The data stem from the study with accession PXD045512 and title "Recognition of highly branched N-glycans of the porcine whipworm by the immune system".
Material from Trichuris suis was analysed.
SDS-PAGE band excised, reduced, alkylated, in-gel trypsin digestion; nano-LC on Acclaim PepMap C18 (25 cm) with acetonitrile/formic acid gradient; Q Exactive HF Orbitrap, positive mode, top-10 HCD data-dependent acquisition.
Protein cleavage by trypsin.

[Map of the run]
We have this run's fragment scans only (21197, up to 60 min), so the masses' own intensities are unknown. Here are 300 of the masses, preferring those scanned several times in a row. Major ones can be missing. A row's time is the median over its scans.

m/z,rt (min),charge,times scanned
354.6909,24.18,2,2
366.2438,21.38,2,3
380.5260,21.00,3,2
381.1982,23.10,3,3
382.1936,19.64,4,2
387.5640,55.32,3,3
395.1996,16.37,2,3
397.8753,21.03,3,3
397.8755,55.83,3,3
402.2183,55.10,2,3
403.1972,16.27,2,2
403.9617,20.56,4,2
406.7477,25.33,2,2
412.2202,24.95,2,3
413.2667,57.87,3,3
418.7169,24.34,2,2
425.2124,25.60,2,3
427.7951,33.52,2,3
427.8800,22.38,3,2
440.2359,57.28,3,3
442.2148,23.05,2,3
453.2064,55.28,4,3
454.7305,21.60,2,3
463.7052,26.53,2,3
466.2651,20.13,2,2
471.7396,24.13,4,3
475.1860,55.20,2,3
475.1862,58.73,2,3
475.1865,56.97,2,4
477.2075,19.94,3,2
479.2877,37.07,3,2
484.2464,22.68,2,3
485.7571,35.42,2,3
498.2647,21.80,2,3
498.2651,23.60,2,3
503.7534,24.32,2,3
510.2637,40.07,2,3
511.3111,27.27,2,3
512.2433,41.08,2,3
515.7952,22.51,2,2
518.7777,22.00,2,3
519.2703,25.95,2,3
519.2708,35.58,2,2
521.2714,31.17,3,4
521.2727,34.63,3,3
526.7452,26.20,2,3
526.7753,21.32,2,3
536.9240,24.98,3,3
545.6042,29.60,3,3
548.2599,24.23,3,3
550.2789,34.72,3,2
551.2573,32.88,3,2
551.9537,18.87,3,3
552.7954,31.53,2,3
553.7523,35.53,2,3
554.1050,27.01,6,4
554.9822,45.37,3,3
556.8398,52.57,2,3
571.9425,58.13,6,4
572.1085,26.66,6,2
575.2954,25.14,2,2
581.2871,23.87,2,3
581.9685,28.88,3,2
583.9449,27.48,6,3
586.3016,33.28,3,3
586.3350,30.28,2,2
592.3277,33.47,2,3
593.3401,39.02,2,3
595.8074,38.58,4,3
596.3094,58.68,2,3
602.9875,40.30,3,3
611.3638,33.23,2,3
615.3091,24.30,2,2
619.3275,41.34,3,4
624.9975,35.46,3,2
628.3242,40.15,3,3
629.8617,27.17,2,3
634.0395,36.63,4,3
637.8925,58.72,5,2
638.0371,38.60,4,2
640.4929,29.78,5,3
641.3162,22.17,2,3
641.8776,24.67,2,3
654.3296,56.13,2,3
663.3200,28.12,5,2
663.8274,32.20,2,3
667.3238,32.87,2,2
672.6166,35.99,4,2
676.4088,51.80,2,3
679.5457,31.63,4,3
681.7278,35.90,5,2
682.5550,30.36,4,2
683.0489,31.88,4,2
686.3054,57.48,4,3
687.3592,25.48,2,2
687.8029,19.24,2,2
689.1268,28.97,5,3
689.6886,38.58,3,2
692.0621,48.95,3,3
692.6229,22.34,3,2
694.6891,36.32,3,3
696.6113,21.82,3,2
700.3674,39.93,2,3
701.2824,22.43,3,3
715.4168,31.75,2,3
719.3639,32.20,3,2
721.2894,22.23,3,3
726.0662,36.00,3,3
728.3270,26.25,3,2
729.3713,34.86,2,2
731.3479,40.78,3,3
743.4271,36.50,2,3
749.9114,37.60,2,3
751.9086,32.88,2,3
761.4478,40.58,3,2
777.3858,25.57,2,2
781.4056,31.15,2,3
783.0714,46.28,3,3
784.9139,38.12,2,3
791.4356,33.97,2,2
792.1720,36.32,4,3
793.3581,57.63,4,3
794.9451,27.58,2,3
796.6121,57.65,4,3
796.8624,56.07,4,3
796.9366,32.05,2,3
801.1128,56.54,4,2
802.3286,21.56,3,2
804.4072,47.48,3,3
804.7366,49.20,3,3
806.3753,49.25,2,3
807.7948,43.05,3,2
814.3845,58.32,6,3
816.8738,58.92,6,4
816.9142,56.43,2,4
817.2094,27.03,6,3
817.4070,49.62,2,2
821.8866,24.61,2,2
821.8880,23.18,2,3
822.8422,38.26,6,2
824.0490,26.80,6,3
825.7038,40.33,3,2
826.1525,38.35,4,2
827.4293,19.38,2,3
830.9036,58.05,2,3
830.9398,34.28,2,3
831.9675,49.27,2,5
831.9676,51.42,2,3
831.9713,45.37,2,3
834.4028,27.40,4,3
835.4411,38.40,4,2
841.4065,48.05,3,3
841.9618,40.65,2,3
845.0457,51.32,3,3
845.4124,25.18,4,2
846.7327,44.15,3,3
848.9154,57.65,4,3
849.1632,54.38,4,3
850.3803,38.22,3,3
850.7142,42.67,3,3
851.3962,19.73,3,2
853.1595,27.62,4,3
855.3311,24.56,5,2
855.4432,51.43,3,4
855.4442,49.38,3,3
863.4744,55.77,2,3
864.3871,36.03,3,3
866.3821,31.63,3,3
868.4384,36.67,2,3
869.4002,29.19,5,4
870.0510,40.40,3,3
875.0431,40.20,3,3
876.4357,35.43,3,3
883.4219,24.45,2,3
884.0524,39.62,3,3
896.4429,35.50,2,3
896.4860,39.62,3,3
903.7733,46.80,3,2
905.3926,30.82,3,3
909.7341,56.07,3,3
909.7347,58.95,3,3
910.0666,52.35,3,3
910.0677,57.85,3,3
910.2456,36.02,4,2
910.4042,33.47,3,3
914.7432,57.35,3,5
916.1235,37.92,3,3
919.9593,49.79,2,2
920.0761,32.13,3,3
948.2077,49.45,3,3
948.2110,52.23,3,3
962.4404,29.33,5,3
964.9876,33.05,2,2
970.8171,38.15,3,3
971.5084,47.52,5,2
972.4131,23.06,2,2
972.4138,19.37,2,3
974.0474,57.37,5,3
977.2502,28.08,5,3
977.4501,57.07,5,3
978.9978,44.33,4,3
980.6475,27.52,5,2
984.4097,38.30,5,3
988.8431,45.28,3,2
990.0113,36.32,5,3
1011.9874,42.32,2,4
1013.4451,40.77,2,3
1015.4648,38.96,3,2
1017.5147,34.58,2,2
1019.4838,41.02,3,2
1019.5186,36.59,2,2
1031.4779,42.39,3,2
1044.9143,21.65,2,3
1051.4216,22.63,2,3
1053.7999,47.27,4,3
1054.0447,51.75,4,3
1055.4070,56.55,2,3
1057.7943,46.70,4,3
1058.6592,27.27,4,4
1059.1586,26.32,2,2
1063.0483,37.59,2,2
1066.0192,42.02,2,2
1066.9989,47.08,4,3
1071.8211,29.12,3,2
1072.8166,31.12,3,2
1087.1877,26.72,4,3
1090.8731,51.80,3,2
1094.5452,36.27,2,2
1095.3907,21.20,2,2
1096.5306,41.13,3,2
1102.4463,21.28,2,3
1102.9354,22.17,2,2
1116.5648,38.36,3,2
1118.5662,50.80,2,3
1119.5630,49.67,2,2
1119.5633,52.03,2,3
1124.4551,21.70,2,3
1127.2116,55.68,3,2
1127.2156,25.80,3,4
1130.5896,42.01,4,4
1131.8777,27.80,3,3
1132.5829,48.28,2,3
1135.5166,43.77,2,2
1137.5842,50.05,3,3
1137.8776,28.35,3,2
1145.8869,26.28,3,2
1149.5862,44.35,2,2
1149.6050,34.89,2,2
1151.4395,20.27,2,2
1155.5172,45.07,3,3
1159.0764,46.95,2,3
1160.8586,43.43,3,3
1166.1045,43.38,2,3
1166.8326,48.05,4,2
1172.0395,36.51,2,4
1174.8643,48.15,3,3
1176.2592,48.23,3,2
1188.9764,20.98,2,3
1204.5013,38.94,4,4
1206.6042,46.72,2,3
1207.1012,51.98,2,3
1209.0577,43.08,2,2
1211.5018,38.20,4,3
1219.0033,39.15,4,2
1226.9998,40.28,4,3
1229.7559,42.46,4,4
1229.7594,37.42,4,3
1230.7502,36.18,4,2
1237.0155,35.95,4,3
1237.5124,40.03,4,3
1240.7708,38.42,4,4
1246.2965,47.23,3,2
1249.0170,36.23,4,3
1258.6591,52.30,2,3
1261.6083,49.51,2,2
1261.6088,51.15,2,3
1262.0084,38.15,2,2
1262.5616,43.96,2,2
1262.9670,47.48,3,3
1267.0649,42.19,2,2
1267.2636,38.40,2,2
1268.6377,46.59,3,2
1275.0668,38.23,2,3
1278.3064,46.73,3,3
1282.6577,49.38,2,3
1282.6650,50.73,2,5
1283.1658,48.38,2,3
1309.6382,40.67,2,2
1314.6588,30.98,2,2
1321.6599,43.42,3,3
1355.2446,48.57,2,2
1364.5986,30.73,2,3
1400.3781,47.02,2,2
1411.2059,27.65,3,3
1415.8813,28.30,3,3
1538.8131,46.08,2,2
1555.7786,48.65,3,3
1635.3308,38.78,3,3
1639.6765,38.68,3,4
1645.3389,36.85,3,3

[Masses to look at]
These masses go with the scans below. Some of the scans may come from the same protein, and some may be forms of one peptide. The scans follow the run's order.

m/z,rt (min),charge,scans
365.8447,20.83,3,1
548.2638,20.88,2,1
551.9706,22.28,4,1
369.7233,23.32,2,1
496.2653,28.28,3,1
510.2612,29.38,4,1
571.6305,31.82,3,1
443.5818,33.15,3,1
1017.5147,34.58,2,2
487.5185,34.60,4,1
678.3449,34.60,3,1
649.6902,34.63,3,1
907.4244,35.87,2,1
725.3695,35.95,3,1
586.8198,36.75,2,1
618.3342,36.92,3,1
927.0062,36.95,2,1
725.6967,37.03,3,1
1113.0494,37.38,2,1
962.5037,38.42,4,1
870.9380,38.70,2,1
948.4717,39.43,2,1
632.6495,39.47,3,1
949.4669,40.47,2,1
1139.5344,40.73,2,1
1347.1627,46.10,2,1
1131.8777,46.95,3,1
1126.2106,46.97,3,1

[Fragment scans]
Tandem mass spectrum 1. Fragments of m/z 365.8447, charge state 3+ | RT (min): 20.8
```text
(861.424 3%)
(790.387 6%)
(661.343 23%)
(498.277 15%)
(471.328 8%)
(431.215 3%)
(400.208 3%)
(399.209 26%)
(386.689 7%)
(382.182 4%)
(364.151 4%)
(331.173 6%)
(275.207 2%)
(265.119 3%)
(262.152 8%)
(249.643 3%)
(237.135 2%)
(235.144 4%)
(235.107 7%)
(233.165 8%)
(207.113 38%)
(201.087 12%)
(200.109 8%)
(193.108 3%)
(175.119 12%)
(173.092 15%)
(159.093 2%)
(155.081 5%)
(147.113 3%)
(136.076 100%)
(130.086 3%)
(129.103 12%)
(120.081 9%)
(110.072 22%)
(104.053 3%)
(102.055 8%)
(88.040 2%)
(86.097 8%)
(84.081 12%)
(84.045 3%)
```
Explained peaks:
ion	m/z
imm Y	136.076
a2	207.113
y3	399.209
y5	661.343
imm H	110.072
internal-AE-CO	173.092
y4	498.277
y1	175.119
internal-AE	201.087
y3++	200.109
y2	262.152
imm E	102.055
y6-H2O++	386.689
b2	235.107
y5++	331.173
y6	790.387
y3-NH3	382.182
internal-YAE	364.151
y4++	249.643
y7	861.424
y7++	431.215
imm E-H2O	84.045
internal-VH	237.135
Best match: AYAEYVHSR
Conf.: 0.99
Lower-ranked matches: none

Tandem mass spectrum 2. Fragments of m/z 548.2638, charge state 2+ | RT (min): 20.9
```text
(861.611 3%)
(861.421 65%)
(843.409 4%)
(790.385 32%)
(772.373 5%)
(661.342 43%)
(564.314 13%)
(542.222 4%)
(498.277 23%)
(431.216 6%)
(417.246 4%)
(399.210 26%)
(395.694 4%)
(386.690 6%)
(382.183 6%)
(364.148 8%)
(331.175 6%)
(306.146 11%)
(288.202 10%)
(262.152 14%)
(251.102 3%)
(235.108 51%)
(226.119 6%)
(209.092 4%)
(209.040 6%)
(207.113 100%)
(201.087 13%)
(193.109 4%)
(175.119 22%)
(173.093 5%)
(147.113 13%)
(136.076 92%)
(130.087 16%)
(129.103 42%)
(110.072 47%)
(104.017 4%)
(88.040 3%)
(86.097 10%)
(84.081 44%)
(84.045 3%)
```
The same neutral mass as scan 1, at another charge and at about the same time. The peaks in common include scan 1's y2, y3, y4, y5, y5++, y6, y7 and y7++.
Explained peaks:
ion	m/z
a2	207.113
imm Y	136.076
y7	861.421
b2	235.108
imm H	110.072
y5	661.342
y6	790.385
y3	399.210
y4	498.277
y1	175.119
y2	262.152
internal-AE	201.087
b3	306.146
internal-YAE	364.148
y5++	331.175
y7++	431.216
y6-H2O++	386.690
y3-NH3	382.183
internal-AE-CO	173.093
y6-H2O	772.373
y7-H2O	843.409
y6++	395.694
imm E-H2O	84.045
Best match: AYAEYVHSR
Conf.: 0.99
Lower-ranked matches: none

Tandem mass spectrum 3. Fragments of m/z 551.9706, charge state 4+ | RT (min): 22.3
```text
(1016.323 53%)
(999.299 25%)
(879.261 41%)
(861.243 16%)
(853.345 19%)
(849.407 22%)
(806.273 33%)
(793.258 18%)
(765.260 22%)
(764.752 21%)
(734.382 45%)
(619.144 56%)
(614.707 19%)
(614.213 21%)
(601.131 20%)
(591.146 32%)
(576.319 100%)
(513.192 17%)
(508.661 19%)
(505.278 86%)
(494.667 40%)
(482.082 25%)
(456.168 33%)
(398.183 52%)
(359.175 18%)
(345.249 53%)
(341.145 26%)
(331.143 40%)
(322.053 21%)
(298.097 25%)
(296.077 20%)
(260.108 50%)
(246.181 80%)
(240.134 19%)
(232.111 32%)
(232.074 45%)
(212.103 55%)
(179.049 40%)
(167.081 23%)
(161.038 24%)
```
Explained peaks: -
Best match: unidentified
A peptide near this m/z would explain some peaks: C(cam)C(cam)C(cam)HPYHPNEDGTAC(cam)VVK, 4+, precursor 551.72. Ions: y2 246.181, y3 345.249, y4 505.278, y5 576.319, y7 734.382, y8 849.407

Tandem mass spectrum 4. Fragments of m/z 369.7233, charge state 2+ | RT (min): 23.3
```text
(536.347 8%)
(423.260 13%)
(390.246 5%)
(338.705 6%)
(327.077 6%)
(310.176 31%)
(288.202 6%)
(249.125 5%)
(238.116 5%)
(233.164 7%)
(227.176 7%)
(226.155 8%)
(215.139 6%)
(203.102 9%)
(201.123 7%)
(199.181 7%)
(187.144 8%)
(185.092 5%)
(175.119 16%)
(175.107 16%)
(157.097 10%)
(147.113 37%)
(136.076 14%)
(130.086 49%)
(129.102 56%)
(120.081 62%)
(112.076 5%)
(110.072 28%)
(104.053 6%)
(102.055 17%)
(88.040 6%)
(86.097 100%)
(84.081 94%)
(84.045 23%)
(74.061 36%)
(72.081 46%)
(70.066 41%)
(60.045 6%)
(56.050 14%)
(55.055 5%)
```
Explained peaks:
ion	m/z
imm L/I	86.097
imm P	70.066
a1	74.061
y3	310.176
a2	175.107
y4	423.260
b2	203.102
y5	536.347
b2-H2O	185.092
Best match: TTILPPP
Conf.: 0.35
Lower-ranked matches: none

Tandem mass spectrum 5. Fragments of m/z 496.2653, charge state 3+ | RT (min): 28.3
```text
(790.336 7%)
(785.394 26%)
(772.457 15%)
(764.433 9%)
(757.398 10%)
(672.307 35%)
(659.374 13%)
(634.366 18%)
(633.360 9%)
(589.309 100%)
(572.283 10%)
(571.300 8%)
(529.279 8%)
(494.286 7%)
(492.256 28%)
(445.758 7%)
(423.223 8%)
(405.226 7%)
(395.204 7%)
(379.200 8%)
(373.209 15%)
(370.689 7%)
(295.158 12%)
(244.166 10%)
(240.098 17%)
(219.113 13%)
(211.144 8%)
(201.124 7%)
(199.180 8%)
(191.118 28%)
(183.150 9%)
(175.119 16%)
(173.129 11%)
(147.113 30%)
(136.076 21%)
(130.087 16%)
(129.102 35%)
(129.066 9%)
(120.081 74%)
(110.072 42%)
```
Explained peaks:
ion	m/z
y5	589.309
imm H	110.072
b6	672.307
y4	492.256
b7	785.394
imm Y	136.076
y1	175.119
y5++	295.158
a2	173.129
y5-NH3	572.283
a7	757.398
internal-IP-CO	183.150
internal-IP	211.144
b4	395.204
b2	201.124
Best match: LSHGYNIIPPGYR
Conf.: 0.99
Lower-ranked matches: none

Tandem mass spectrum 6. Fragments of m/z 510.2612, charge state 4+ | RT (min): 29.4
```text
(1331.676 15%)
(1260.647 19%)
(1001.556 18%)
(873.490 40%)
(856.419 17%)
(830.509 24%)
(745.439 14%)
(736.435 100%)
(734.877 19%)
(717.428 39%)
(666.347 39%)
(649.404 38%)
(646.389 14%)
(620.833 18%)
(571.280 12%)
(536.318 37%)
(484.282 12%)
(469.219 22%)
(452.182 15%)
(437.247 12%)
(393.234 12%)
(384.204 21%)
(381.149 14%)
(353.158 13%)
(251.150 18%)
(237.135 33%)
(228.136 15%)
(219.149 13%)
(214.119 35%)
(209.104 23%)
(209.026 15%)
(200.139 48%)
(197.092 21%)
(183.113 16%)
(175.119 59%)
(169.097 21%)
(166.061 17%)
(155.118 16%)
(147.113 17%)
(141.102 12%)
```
Explained peaks:
ion	m/z
y6	736.435
y1	175.119
internal-NI-CO	200.139
y7	873.490
y11++	666.347
y5	649.404
y4	536.318
b2	214.119
internal-AH	209.104
b2-NH3	197.092
y10	1260.647
y12++	734.877
y8	1001.556
y15++	856.419
y11	1331.676
internal-NI	228.136
internal-GDAH	381.149
internal-QHS	353.158
y7++	437.247
y15+++	571.280
Best match: VNIGDAHAMQQHSITFIR
Conf.: 0.99
Lower-ranked matches: none
Probable second peptide in the scan: VHFVSNIDGTHLAETLKR, 4+, precursor 510.03. Ions: b2 237.135, b3 384.204, y5 646.389, y6 717.428, y7 830.509

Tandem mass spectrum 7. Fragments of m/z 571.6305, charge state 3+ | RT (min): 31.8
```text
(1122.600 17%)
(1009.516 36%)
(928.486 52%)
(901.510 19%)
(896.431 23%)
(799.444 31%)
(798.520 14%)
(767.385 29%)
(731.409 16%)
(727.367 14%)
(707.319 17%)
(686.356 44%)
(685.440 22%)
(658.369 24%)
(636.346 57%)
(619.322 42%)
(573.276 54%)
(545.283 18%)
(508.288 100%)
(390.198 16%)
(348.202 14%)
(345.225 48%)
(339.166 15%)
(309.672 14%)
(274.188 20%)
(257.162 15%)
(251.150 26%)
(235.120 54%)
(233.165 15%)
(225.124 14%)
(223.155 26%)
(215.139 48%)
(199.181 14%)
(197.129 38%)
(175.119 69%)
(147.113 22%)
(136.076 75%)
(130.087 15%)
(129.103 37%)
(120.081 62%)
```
Explained peaks:
ion	m/z
y4	508.288
imm Y	136.076
y1	175.119
y5	636.346
b5-H2O	573.276
internal-PH	235.120
b8-H2O	928.486
y3	345.225
a2	215.139
b6-H2O	686.356
y5-NH3	619.322
y8	1009.516
b7-H2O	799.444
y6	767.385
internal-HI-CO	223.155
internal-HI	251.150
y7	896.431
y2	274.188
y9	1122.600
b3-H2O	339.166
y2-NH3	257.162
y12-NH3++	727.367
b2-H2O	225.124
internal-PHI	348.202
Best match: ELNPHIIEMQYAVR
Conf.: 0.99
Lower-ranked matches: none

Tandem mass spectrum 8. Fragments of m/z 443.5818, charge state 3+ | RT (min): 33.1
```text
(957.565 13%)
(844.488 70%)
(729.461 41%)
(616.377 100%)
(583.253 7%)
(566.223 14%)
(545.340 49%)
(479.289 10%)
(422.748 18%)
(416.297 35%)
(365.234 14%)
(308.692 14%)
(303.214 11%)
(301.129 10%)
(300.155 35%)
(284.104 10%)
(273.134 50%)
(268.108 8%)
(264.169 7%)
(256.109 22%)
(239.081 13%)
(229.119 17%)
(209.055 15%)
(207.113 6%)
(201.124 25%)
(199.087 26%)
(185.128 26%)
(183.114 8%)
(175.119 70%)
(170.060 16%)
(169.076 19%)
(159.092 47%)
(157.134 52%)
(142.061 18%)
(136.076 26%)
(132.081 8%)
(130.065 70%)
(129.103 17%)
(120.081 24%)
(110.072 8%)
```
Explained peaks:
ion	m/z
y5	616.377
y7	844.488
y1	175.119
internal-AL-CO	157.134
a2	273.134
y4	545.340
imm W	159.092
y6	729.461
internal-ALD	300.155
y3	416.297
internal-AL	185.128
internal-LD-CO	201.124
y7++	422.748
internal-LD	229.119
y6++	365.234
y5++	308.692
y8	957.565
y2	303.214
b2-NH3	284.104
y8++	479.289
b2	301.129
y4-H2O++	264.169
b5-NH3	583.253
Best match: NWALDIAELKR
Conf.: 0.99
Lower-ranked matches: none

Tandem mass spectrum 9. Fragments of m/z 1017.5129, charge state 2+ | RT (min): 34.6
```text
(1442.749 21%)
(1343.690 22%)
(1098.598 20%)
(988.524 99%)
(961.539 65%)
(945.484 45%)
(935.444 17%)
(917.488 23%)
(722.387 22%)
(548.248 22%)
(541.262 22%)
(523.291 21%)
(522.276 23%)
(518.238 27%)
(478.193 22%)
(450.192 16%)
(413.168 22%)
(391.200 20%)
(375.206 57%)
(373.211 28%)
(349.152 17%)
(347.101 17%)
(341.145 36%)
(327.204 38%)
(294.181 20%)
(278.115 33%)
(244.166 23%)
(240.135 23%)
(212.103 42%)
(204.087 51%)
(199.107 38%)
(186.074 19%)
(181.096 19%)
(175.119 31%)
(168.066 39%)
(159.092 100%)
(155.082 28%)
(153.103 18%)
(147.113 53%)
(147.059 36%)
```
Explained peaks:
ion	m/z
y8	961.539
y1	147.113
internal-IVN	327.204
b3	278.115
y11	1343.690
b5	478.193
y4	523.291
y12	1442.749
y9	1098.598
y2	294.181
b9	935.444
b4	349.152
Best match: GGYAEIVNMHPEVLTQFK picked at isotope +1
Conf.: 0.99
Lower-ranked matches: none

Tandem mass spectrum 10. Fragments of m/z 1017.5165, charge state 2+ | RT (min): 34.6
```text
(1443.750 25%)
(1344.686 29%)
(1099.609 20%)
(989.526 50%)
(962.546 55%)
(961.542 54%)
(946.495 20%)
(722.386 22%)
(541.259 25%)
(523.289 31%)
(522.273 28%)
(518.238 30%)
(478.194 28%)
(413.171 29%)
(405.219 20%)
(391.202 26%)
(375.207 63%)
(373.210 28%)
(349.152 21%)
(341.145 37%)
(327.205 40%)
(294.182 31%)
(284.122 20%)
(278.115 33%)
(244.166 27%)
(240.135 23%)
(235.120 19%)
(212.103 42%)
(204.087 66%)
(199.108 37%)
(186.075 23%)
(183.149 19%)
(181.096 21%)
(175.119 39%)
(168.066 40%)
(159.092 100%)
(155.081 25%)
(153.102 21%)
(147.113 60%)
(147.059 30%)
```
Explained peaks:
ion	m/z
y1	147.113
y8 iso1	962.546
y8	961.542
b3	278.115
y4	523.289
y2	294.182
y11	1344.686
b5	478.194
y12	1443.750
b4	349.152
y3-NH3	405.219
Best match: GGYAEIVN(deam)MHPEVLTQFK
Conf.: 0.60
Lower-ranked matches: GGYAEIVNMHPEVLTQFK picked at isotope +1 - 0.20

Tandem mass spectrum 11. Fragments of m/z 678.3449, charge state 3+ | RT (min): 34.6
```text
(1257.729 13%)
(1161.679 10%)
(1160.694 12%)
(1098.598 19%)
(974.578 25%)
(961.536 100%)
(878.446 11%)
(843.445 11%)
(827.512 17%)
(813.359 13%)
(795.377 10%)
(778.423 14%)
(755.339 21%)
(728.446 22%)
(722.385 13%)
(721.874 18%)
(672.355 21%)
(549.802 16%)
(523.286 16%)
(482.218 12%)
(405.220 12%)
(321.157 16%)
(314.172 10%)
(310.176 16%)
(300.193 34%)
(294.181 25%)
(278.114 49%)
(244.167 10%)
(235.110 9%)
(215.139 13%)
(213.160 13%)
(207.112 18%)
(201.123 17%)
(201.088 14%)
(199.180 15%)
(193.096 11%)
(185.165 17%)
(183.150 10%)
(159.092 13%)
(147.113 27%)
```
Explained peaks:
ion	m/z
y8	961.536
b3	278.114
y1	147.113
y2	294.181
y11++	672.355
y9	1098.598
internal-YA-CO	207.112
y12++	721.874
internal-IV-CO	185.165
y4	523.286
y9++	549.802
y5-NH3++	310.176
internal-AE	201.088
y13++	778.423
internal-LT	215.139
internal-IV	213.160
y3-NH3	405.220
internal-VNMH	482.218
y15++	878.446
internal-AEI	314.172
internal-YA	235.110
Best match: GGYAEIVNMHPEVLTQFK
Conf.: 0.99
Lower-ranked matches: none

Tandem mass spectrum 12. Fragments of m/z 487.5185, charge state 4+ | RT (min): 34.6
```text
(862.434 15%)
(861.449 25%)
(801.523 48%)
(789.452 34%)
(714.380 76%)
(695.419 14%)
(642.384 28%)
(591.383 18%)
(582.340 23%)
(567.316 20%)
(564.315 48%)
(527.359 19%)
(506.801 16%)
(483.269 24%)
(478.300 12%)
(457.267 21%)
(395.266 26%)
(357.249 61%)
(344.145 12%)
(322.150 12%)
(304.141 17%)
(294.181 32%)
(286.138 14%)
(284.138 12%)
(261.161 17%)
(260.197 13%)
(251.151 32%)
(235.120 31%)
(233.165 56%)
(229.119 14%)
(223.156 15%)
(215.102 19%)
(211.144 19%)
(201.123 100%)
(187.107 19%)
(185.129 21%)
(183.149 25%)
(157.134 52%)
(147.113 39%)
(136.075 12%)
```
Explained peaks:
ion	m/z
y7	801.523
y1	147.113
y2	294.181
internal-PILA	395.266
y10-NH3++	582.340
y5	591.383
b3-H2O	304.141
b3	322.150
y4	478.300
Best match: SPHLC(cam)ATELHPILAIFK
Conf.: 0.90
Lower-ranked matches: none

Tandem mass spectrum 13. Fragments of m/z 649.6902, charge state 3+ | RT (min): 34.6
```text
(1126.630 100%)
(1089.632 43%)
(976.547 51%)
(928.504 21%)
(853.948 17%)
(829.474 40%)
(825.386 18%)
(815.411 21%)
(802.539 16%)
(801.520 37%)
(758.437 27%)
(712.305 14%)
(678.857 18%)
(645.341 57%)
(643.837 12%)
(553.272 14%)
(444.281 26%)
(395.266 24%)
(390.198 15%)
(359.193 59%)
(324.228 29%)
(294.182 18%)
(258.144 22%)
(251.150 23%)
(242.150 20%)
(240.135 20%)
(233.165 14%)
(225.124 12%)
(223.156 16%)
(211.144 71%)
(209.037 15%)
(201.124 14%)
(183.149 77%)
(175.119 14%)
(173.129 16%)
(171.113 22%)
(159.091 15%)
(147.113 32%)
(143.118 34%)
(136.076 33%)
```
Same neutral mass as scan 12, in a different charge state and at about the same time. Recurring here: that scan's y1, y2 and y7.
Explained peaks:
ion	m/z
y7	801.520
y1	147.113
y2	294.182
Best match: SPHLC(cam)ATELHPILAIFK
Conf.: 0.60
Lower-ranked matches: none

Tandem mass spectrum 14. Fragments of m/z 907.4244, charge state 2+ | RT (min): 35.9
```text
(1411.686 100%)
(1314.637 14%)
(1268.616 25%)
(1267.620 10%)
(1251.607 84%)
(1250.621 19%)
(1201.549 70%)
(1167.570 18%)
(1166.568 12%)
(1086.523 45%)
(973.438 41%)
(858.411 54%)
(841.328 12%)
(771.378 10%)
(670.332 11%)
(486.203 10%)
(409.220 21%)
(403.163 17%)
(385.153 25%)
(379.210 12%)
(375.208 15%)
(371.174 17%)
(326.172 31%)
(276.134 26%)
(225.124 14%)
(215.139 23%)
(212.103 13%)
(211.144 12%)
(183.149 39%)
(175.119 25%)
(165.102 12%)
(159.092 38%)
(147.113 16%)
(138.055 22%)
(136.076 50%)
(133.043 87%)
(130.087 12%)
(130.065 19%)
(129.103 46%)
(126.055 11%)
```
Explained peaks:
ion	m/z
y12	1411.686
imm C(cam)	133.043
y10	1201.549
y7	858.411
imm Y	136.076
y9	1086.523
y8	973.438
internal-PI-CO	183.149
internal-PID	326.172
y1	175.119
b3-H2O	385.153
a2	215.139
b3	403.163
internal-LC(cam)P	371.174
b2-H2O	225.124
y11	1314.637
y3	379.210
internal-PI	211.144
y5	670.332
internal-C(cam)PID	486.203
y6	771.378
Best match: ELC(cam)PIDLDSTYQGFR
Conf.: 0.99
Lower-ranked matches: none

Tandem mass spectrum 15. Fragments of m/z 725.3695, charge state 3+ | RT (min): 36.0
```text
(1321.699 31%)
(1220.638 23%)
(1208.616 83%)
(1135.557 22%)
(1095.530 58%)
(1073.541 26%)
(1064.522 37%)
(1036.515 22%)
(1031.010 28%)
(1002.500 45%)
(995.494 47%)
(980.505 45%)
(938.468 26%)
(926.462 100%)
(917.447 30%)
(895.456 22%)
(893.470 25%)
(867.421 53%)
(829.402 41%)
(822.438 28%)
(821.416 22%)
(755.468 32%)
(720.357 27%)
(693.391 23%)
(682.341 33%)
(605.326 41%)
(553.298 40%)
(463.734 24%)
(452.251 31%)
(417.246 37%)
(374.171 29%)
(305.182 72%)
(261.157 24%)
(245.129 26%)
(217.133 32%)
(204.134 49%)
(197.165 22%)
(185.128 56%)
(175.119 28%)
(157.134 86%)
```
Explained peaks:
ion	m/z
y8	926.462
a2	157.134
y3	305.182
b2	185.128
y2	204.134
y17++	995.494
b9	1002.500
y7	829.402
y5	553.298
y6	682.341
internal-FP-CO	217.133
y4	452.251
internal-PFE	374.171
y18++	1031.010
y9	1073.541
internal-FP	245.129
y16++	938.468
y8++	463.734
y14++	821.416
Best match: LANSFSRPEVFPFETFTGK
Conf.: 0.99
Lower-ranked matches: none
Probable second peptide in the scan: LKGELTILTDAQAEYLGVNK, 3+, precursor 726.07. Ions: y2 261.157, y4 417.246, y6 693.391, b7 755.468, y7 822.438, y8 893.470

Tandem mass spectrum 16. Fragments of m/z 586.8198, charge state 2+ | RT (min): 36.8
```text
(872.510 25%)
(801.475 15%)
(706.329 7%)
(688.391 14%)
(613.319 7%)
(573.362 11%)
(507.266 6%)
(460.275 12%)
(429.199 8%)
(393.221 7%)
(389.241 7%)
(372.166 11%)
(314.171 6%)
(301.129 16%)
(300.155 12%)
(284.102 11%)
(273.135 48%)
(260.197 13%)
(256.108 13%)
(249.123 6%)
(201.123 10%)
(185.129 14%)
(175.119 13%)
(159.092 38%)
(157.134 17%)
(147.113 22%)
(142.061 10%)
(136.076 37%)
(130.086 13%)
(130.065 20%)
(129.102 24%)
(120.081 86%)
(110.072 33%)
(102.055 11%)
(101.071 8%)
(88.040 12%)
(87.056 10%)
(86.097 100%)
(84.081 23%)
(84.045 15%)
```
Compared with scan 8, the neutral mass is about 156.10 Da lighter. Recurring here: that scan's b2. Shifted by that mass: that scan's y2 to 147.113 (y1 here), y3 to 260.197 (y2 here), y4 to 389.241 (y3 here), y5 to 460.275 (y4 here), y6 to 573.362 (y5 here).
Explained peaks:
ion	m/z
imm L/I	86.097
a2	273.135
imm W	159.092
y8	872.510
y1-H2O	129.102
imm K-NH3	84.081
y1	147.113
internal-AL-CO	157.134
b2	301.129
y7	801.475
imm E-H2O	84.045
y6	688.391
internal-AL	185.129
y2	260.197
y1-NH3	130.086
imm D	88.040
internal-ALD	300.155
y4	460.275
b3	372.166
y5	573.362
imm E	102.055
b2-NH3	284.102
a1	87.056
internal-DIAE	429.199
y3	389.241
internal-IAE	314.171
Best match: NWALDIAELK
Conf.: 0.99
Lower-ranked matches: none

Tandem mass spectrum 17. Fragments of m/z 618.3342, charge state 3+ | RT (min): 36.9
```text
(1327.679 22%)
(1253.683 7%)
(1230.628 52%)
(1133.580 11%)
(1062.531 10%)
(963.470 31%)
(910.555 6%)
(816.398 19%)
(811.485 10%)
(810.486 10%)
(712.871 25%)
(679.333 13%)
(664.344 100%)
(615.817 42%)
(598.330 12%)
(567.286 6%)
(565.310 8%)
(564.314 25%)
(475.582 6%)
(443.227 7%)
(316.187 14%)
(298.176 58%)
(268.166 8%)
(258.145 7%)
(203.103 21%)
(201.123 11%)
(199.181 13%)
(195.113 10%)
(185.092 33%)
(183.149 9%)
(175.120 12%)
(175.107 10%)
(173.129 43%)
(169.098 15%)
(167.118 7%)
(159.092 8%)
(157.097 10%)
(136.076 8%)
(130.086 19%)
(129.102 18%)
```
Explained peaks:
ion	m/z
y11++	664.344
b3-H2O	298.176
y10	1230.628
y10++	615.817
b2-H2O	185.092
y7	963.470
y12++	712.871
y4	564.314
y11	1327.679
b2	203.103
y6	816.398
internal-PA	169.098
b3	316.187
y1	175.120
y9	1133.580
a2	175.107
y8	1062.531
internal-PP	195.113
internal-PAV	268.166
internal-PP-CO	167.118
y9++	567.286
Best match: TTILPPPAVFHDFIER
Conf.: 0.99
Lower-ranked matches: none

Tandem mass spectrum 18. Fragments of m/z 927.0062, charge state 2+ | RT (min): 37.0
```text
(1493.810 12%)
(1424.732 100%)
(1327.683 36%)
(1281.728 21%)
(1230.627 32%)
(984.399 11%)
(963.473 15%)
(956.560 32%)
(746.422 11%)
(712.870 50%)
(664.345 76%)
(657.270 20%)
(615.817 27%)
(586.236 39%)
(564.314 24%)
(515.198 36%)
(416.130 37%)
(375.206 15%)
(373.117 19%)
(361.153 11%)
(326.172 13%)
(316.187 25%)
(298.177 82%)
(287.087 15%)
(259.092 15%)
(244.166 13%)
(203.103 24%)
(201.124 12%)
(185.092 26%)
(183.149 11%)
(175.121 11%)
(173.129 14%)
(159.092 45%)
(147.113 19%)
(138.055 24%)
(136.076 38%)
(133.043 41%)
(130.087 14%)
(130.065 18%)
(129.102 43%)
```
The same neutral mass as scan 17, at another charge and at about the same time. Recurring here: scan 17's y1, y4, y7, y10, y10++, y11, y11++ and y12++.
Explained peaks:
ion	m/z
y12	1424.732
b3-H2O	298.177
y11++	664.345
y12++	712.870
y11	1327.683
y10	1230.627
y10++	615.817
b2-H2O	185.092
b3	316.187
y4	564.314
b2	203.103
y7	963.473
y1	175.121
Best match: TTILPPPAVFHDFIER
Conf.: 0.99
Lower-ranked matches: none

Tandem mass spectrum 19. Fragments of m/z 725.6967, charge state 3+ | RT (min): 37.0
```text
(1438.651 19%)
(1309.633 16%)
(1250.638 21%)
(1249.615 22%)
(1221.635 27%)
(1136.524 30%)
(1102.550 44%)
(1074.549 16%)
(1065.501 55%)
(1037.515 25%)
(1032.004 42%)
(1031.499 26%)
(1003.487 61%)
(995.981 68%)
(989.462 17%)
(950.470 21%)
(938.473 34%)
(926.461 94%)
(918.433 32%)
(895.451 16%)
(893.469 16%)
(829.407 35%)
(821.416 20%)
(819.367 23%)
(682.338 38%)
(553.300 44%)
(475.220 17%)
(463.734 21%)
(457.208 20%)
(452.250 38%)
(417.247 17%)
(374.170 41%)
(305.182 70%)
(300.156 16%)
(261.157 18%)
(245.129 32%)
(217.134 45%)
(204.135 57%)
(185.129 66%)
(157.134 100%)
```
Relative to scan 15, the neutral mass is about 0.98 Da heavier. The peaks in common include scan 15's y4, y5, y6, y7, y8, y8++, y14++ and y16++. Shifted by that mass, divided by the ion's charge: that scan's b9 to 1003.487, y17++ to 995.981, y18++ to 1031.499.
Explained peaks:
ion	m/z
a2	157.134
y8	926.461
y3	305.182
y17++	995.981
b2	185.129
b9	1003.487
y2	204.135
internal-FP-CO	217.134
y5	553.300
b10	1102.550
y18++ iso1	1032.004
internal-PFE	374.170
y6	682.338
y4	452.250
y7	829.407
y16++	938.473
internal-FP	245.129
y18++	1031.499
b11	1249.615
y8++	463.734
y14++	821.416
internal-PFET	475.220
b3	300.156
Best match: LAN(deam)SFSRPEVFPFETFTGK
Conf.: 0.99
Lower-ranked matches: none

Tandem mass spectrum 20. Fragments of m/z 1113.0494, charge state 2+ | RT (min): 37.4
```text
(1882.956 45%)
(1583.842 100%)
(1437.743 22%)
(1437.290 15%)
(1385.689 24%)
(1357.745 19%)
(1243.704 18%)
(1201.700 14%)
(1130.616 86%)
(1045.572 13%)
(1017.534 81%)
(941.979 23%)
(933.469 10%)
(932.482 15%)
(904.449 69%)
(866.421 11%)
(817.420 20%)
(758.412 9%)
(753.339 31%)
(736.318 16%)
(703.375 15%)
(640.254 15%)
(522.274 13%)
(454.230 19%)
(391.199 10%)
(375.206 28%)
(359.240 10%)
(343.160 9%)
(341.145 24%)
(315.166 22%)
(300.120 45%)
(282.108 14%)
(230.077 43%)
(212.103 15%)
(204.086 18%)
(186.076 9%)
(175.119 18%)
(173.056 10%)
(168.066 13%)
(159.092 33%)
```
Explained peaks:
ion	m/z
y15	1583.842
y11	1130.616
y10	1017.534
y9	904.449
y18	1882.956
internal-PSD	300.120
b3	230.077
internal-PEN	341.145
y18++	941.979
a4	315.166
y8	817.420
y13	1357.745
internal-PENI	454.230
y1	175.119
y12	1243.704
y7	703.375
internal-PSDPEN	640.254
internal-PSD-H2O	282.108
y3	359.240
y18-NH3++	933.469
b2	173.056
b4	343.160
Best match: DGGIPSDPENIILSNGASEAIR
Conf.: 0.90
Lower-ranked matches: none

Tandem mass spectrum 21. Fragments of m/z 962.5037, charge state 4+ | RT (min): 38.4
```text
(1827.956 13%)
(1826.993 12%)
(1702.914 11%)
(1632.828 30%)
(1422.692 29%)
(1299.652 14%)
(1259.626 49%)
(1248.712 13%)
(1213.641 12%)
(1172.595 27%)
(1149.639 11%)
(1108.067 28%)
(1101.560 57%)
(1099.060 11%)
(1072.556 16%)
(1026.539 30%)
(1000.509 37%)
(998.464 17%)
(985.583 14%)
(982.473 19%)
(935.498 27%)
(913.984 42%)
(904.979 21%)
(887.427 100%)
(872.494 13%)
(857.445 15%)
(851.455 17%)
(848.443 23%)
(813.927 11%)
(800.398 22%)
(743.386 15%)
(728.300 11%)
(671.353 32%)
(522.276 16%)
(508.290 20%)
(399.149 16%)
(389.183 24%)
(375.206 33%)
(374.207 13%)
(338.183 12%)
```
Explained peaks:
ion	m/z
b8	887.427
y9	1101.560
y11	1259.626
b18++	913.984
y8	1000.509
b3	375.206
y5	671.353
b20++	1026.539
y14	1632.828
y12	1422.692
b21++	1108.067
y10	1172.595
internal-PQY	389.183
b17-H2O++	848.443
y6	800.398
b18-H2O++	904.979
y4	508.290
b10	1072.556
b17++	857.445
b6	743.386
internal-YPL	374.207
y2	338.183
b16++	813.927
b21-H2O++	1099.060
Best match: LFNRPDSGGKPAGVMVSIPQYPLYSATISEYGIYR
Conf.: 0.90
Lower-ranked matches: none

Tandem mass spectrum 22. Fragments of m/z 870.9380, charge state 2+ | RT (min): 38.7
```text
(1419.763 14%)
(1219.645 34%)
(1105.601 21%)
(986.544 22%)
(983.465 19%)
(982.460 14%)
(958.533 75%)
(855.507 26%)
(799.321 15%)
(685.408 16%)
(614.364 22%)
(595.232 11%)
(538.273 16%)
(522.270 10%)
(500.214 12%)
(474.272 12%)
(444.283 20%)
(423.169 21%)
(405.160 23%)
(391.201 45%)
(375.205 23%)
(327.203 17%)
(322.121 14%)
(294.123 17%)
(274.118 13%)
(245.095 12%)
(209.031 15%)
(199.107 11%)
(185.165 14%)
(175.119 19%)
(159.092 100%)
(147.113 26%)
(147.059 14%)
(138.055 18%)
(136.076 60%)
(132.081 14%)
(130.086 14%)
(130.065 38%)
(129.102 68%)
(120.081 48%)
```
Explained peaks:
ion	m/z
y9	958.533
imm F	120.081
y11	1219.645
b3-H2O	405.160
y10	1105.601
b3	423.169
y1	175.119
a1	147.059
b2	322.121
y13	1419.763
Best match: C(pam)FTVNFPLSQLTGSR
Conf.: 0.40
Lower-ranked matches: none

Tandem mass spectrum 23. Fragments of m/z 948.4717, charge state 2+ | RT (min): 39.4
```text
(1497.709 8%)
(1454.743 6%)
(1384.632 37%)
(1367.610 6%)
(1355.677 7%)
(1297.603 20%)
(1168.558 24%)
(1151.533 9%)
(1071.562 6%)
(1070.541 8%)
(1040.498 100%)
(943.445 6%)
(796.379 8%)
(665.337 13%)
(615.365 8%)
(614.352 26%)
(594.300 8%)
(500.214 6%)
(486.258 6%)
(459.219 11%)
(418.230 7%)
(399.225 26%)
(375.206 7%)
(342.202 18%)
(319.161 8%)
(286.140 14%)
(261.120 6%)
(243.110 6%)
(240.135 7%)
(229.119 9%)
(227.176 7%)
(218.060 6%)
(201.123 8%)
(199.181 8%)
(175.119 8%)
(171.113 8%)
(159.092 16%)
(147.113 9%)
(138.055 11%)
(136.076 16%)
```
Explained peaks:
ion	m/z
y9	1040.498
y12	1384.632
b4	399.225
y10	1168.558
y11	1297.603
internal-IDL	342.202
internal-GID	286.140
y6	665.337
y10-NH3	1151.533
internal-ID	229.119
b2	171.113
y1	175.119
y7	796.379
y13	1497.709
y5	594.300
internal-LS	201.123
b13-H2O	1355.677
y12-NH3	1367.610
y8	943.445
Best match: LGIDLSEQPFMAANSFR
Conf.: 0.98
Lower-ranked matches: none

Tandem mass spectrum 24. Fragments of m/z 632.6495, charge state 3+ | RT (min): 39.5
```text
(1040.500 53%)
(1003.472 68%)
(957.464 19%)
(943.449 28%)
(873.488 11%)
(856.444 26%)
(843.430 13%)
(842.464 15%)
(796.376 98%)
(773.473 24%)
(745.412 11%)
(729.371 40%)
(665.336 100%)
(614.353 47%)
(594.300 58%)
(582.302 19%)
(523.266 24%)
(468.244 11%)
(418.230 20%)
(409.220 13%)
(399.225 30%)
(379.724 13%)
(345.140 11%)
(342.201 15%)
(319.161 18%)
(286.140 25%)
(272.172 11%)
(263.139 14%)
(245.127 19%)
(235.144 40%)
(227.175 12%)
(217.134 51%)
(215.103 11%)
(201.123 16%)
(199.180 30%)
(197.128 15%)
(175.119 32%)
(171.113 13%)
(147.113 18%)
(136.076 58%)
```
Same neutral mass as scan 23, in a different charge state and at about the same time. The peaks in common include scan 23's b2, b4, y1, y5, y6, y7, y8 and y9.
Explained peaks:
ion	m/z
y6	665.336
y7	796.376
y5	594.300
y9	1040.500
internal-PF-CO	217.134
y1	175.119
b4	399.225
y8	943.449
b8	856.444
internal-GID	286.140
y4	523.266
internal-PF	245.127
internal-LS	201.123
internal-IDL	342.201
b2	171.113
y3	409.220
internal-SEQ	345.140
Best match: LGIDLSEQPFMAANSFR
Conf.: 0.99
Lower-ranked matches: none

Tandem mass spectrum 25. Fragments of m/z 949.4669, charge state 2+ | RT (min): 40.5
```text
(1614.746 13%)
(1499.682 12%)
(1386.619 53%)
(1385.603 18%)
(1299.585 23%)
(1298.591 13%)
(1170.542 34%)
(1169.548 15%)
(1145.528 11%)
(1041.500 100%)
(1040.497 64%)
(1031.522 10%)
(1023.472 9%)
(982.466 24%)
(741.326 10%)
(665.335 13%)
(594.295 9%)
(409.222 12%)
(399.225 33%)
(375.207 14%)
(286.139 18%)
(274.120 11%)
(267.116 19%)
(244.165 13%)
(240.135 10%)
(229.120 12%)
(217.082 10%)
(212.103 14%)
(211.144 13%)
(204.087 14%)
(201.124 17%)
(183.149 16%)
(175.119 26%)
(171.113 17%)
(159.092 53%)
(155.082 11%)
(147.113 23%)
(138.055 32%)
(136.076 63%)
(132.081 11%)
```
Explained peaks:
ion	m/z
y9 iso1	1041.500
y9	1040.497
y10 iso1	1170.542
b4	399.225
y1	175.119
y11 iso1	1299.585
y12	1385.603
internal-GID	286.139
b2	171.113
y10	1169.548
y6	665.335
y11	1298.591
y3	409.222
internal-MAA	274.120
y13-NH3++	741.326
y9-NH3	1023.472
y5	594.295
Best match: LGIDLSEQ(deam)PFMAANSFR picked at isotope +1
Conf.: 0.90
Lower-ranked matches: none

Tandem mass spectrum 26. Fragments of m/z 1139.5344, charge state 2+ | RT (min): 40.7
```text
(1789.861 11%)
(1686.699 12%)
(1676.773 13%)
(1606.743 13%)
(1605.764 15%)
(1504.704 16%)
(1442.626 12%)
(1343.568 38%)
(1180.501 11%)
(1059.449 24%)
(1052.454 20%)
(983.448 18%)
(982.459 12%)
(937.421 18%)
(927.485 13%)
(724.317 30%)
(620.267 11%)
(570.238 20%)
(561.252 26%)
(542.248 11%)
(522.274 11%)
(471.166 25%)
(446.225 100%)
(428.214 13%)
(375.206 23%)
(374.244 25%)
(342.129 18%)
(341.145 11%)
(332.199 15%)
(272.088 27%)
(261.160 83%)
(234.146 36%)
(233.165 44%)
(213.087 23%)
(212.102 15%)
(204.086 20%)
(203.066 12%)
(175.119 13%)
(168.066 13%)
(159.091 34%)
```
Explained peaks:
ion	m/z
y4	446.225
b2	261.160
a2	233.165
y11	1343.568
y2	234.146
y6	724.317
y5	561.252
b3	374.244
internal-DP	213.087
y9	1052.454
y8	937.421
internal-LFA	332.199
y4-H2O	428.214
internal-DS	203.066
y12	1442.626
y14	1686.699
y10	1180.501
Best match: LFLFADEVYQDNVYDPDSK
Conf.: 0.99
Lower-ranked matches: none

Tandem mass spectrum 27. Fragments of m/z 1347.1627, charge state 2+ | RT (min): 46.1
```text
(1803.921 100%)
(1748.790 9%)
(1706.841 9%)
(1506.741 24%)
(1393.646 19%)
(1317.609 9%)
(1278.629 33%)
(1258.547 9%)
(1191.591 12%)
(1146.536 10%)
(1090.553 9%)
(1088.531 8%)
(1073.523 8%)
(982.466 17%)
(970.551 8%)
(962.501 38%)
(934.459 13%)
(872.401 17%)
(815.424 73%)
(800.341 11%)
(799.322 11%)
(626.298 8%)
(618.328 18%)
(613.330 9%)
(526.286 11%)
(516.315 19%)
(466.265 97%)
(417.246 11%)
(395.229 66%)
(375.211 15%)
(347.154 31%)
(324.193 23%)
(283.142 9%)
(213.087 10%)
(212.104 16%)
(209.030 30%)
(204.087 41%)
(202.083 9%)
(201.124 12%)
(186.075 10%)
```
Explained peaks:
ion	m/z
y16	1803.921
b5	466.265
y7	815.424
b4	395.229
y8	962.501
y11	1278.629
y13	1506.741
b3	324.193
y4	516.315
y12	1393.646
b8-H2O	872.401
y10	1191.591
internal-SL	201.124
y3	417.246
internal-PSLLD	526.286
y15	1706.841
y9	1090.553
y5-H2O	613.330
b6	626.298
y9-NH3	1073.523
Best match: (pyro)-QVIAAC(cam)TYPSLLDSTQFPSDVIER
Conf.: 0.99
Lower-ranked matches: none

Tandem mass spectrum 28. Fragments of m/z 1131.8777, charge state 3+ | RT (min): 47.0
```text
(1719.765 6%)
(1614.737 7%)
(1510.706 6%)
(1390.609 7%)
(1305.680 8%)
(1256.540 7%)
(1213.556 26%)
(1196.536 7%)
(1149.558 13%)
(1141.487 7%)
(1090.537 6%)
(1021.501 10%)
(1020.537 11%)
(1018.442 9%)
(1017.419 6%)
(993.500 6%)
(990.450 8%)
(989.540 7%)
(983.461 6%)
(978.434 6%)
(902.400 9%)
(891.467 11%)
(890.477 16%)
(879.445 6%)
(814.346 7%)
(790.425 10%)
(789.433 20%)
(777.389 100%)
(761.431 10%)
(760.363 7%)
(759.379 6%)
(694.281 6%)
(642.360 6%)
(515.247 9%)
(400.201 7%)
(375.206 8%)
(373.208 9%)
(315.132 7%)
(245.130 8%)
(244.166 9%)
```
Explained peaks:
ion	m/z
y8	777.389
y9	890.477
y11	1149.558
b5	515.247
y13	1305.680
y8-NH3	760.363
y10	989.540
internal-GQE	315.132
y8-H2O	759.379
Best match: SLGQEPDFFYAM(ox)NLLENTGVC(cam)VIPGSGFGQK picked at isotope +2
Conf.: 0.50
Lower-ranked matches: none

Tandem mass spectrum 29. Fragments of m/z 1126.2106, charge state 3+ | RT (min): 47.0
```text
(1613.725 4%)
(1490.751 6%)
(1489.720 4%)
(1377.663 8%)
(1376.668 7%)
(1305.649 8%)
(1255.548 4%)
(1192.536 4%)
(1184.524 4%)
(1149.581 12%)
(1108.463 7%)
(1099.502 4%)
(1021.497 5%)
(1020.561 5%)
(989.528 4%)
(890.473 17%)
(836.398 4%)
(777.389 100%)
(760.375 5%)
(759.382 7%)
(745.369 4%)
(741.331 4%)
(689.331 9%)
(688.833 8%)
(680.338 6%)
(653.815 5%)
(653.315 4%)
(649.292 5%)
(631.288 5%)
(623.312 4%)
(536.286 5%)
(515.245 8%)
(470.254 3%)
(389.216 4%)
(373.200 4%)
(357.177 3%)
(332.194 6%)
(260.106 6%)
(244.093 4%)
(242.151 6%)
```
Explained peaks:
ion	m/z
y8	777.389
y9	890.473
y11	1149.581
y13	1305.649
b5	515.245
y8-H2O	759.382
internal-VC(cam)	260.106
y7	680.338
y3	332.194
y5	536.286
y8-NH3	760.375
internal-EN	244.093
b11	1255.548
y10	989.528
b10	1184.524
y6	623.312
b14	1613.725
internal-LEN	357.177
Best match: SLGQEPDFFYAMNLLENTGVC(cam)VIPGSGFGQK picked at isotope +1
Conf.: 0.85
Lower-ranked matches: none

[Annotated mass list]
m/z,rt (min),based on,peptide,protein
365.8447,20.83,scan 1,AYAEYVHSR,ShKT domain-containing protein (A0A085LQD3)
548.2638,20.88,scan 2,AYAEYVHSR,ShKT domain-containing protein (A0A085LQD3)
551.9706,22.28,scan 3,not assigned,-
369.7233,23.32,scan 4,TTILPPP (only a guess),"alanine transaminase (A0A085M3H1), if the peptide is right"
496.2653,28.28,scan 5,LSHGYNIIPPGYR,Uncharacterized protein (A0A085MA61)
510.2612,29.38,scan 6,VNIGDAHAMQQHSITFIR,alanine transaminase (A0A085M3H1)
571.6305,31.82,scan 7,ELNPHIIEMQYAVR,alanine transaminase (A0A085M3H1)
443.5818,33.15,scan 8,NWALDIAELKR,alanine transaminase (A0A085M3H1)
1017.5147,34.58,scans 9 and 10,GGYAEIVNMHPEVLTQFK picked at isotope +1,alanine transaminase (A0A085M3H1)
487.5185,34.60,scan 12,SPHLC(cam)ATELHPILAIFK,ShKT domain-containing protein (A0A085LQD3)
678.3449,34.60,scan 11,GGYAEIVNMHPEVLTQFK,alanine transaminase (A0A085M3H1)
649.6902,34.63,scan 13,SPHLC(cam)ATELHPILAIFK (uncertain),"ShKT domain-containing protein (A0A085LQD3), if the peptide is right"
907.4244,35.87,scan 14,ELC(cam)PIDLDSTYQGFR,Uncharacterized protein (A0A085MA61)
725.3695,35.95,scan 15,LANSFSRPEVFPFETFTGK,ShKT domain-containing protein (A0A085LQD3)
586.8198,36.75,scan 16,NWALDIAELK,alanine transaminase (A0A085M3H1)
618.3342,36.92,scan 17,TTILPPPAVFHDFIER,alanine transaminase (A0A085M3H1)
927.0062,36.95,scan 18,TTILPPPAVFHDFIER,alanine transaminase (A0A085M3H1)
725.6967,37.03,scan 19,LAN(deam)SFSRPEVFPFETFTGK,ShKT domain-containing protein (A0A085LQD3)
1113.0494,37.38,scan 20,DGGIPSDPENIILSNGASEAIR,alanine transaminase (A0A085M3H1)
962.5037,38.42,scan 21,LFNRPDSGGKPAGVMVSIPQYPLYSATISEYGIYR,alanine transaminase (A0A085M3H1)
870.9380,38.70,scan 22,C(pam)FTVNFPLSQLTGSR (only a guess),"Uncharacterized protein (A0A085MA61), if the peptide is right"
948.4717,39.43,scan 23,LGIDLSEQPFMAANSFR,Uncharacterized protein (A0A085MA61)
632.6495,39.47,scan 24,LGIDLSEQPFMAANSFR,Uncharacterized protein (A0A085MA61)
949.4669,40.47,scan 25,LGIDLSEQ(deam)PFMAANSFR picked at isotope +1,Uncharacterized protein (A0A085MA61)
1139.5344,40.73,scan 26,LFLFADEVYQDNVYDPDSK,alanine transaminase (A0A085M3H1)
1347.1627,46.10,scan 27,(pyro)-QVIAAC(cam)TYPSLLDSTQFPSDVIER,alanine transaminase (A0A085M3H1)
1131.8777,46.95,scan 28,SLGQEPDFFYAM(ox)NLLENTGVC(cam)VIPGSGFGQK picked at isotope +2 (uncertain),"alanine transaminase (A0A085M3H1), if the peptide is right"
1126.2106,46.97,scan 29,SLGQEPDFFYAMNLLENTGVC(cam)VIPGSGFGQK picked at isotope +1,alanine transaminase (A0A085M3H1)

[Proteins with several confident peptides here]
- Scans 1, 2, 12, 15 and 19: 3 peptides of ShKT domain-containing protein (M513_11948, A0A085LQD3). These scans cover residues 1405-1440 and 1574-1582 of its 1595 residues. Scan 13 may belong here too.
- Scans 5, 14, 23, 24 and 25: 3 peptides of Uncharacterized protein (M513_05126, A0A085MA61). These scans cover residues 100-114 and 232-261 of its 460 residues. Scan 22 may belong here too.
- Scans 6, 7, 8, 9, 11, 16, 17, 18, 20, 21, 26, 27 and 29: 11 peptides of alanine transaminase (M513_07294, A0A085M3H1). These scans cover residues 176-189, 217-258, 295-316, 321-355, 365-375, 419-437, 475-492, 581-611 and 619-634 of its 647 residues. Scans 4, 10 and 28 may belong here too.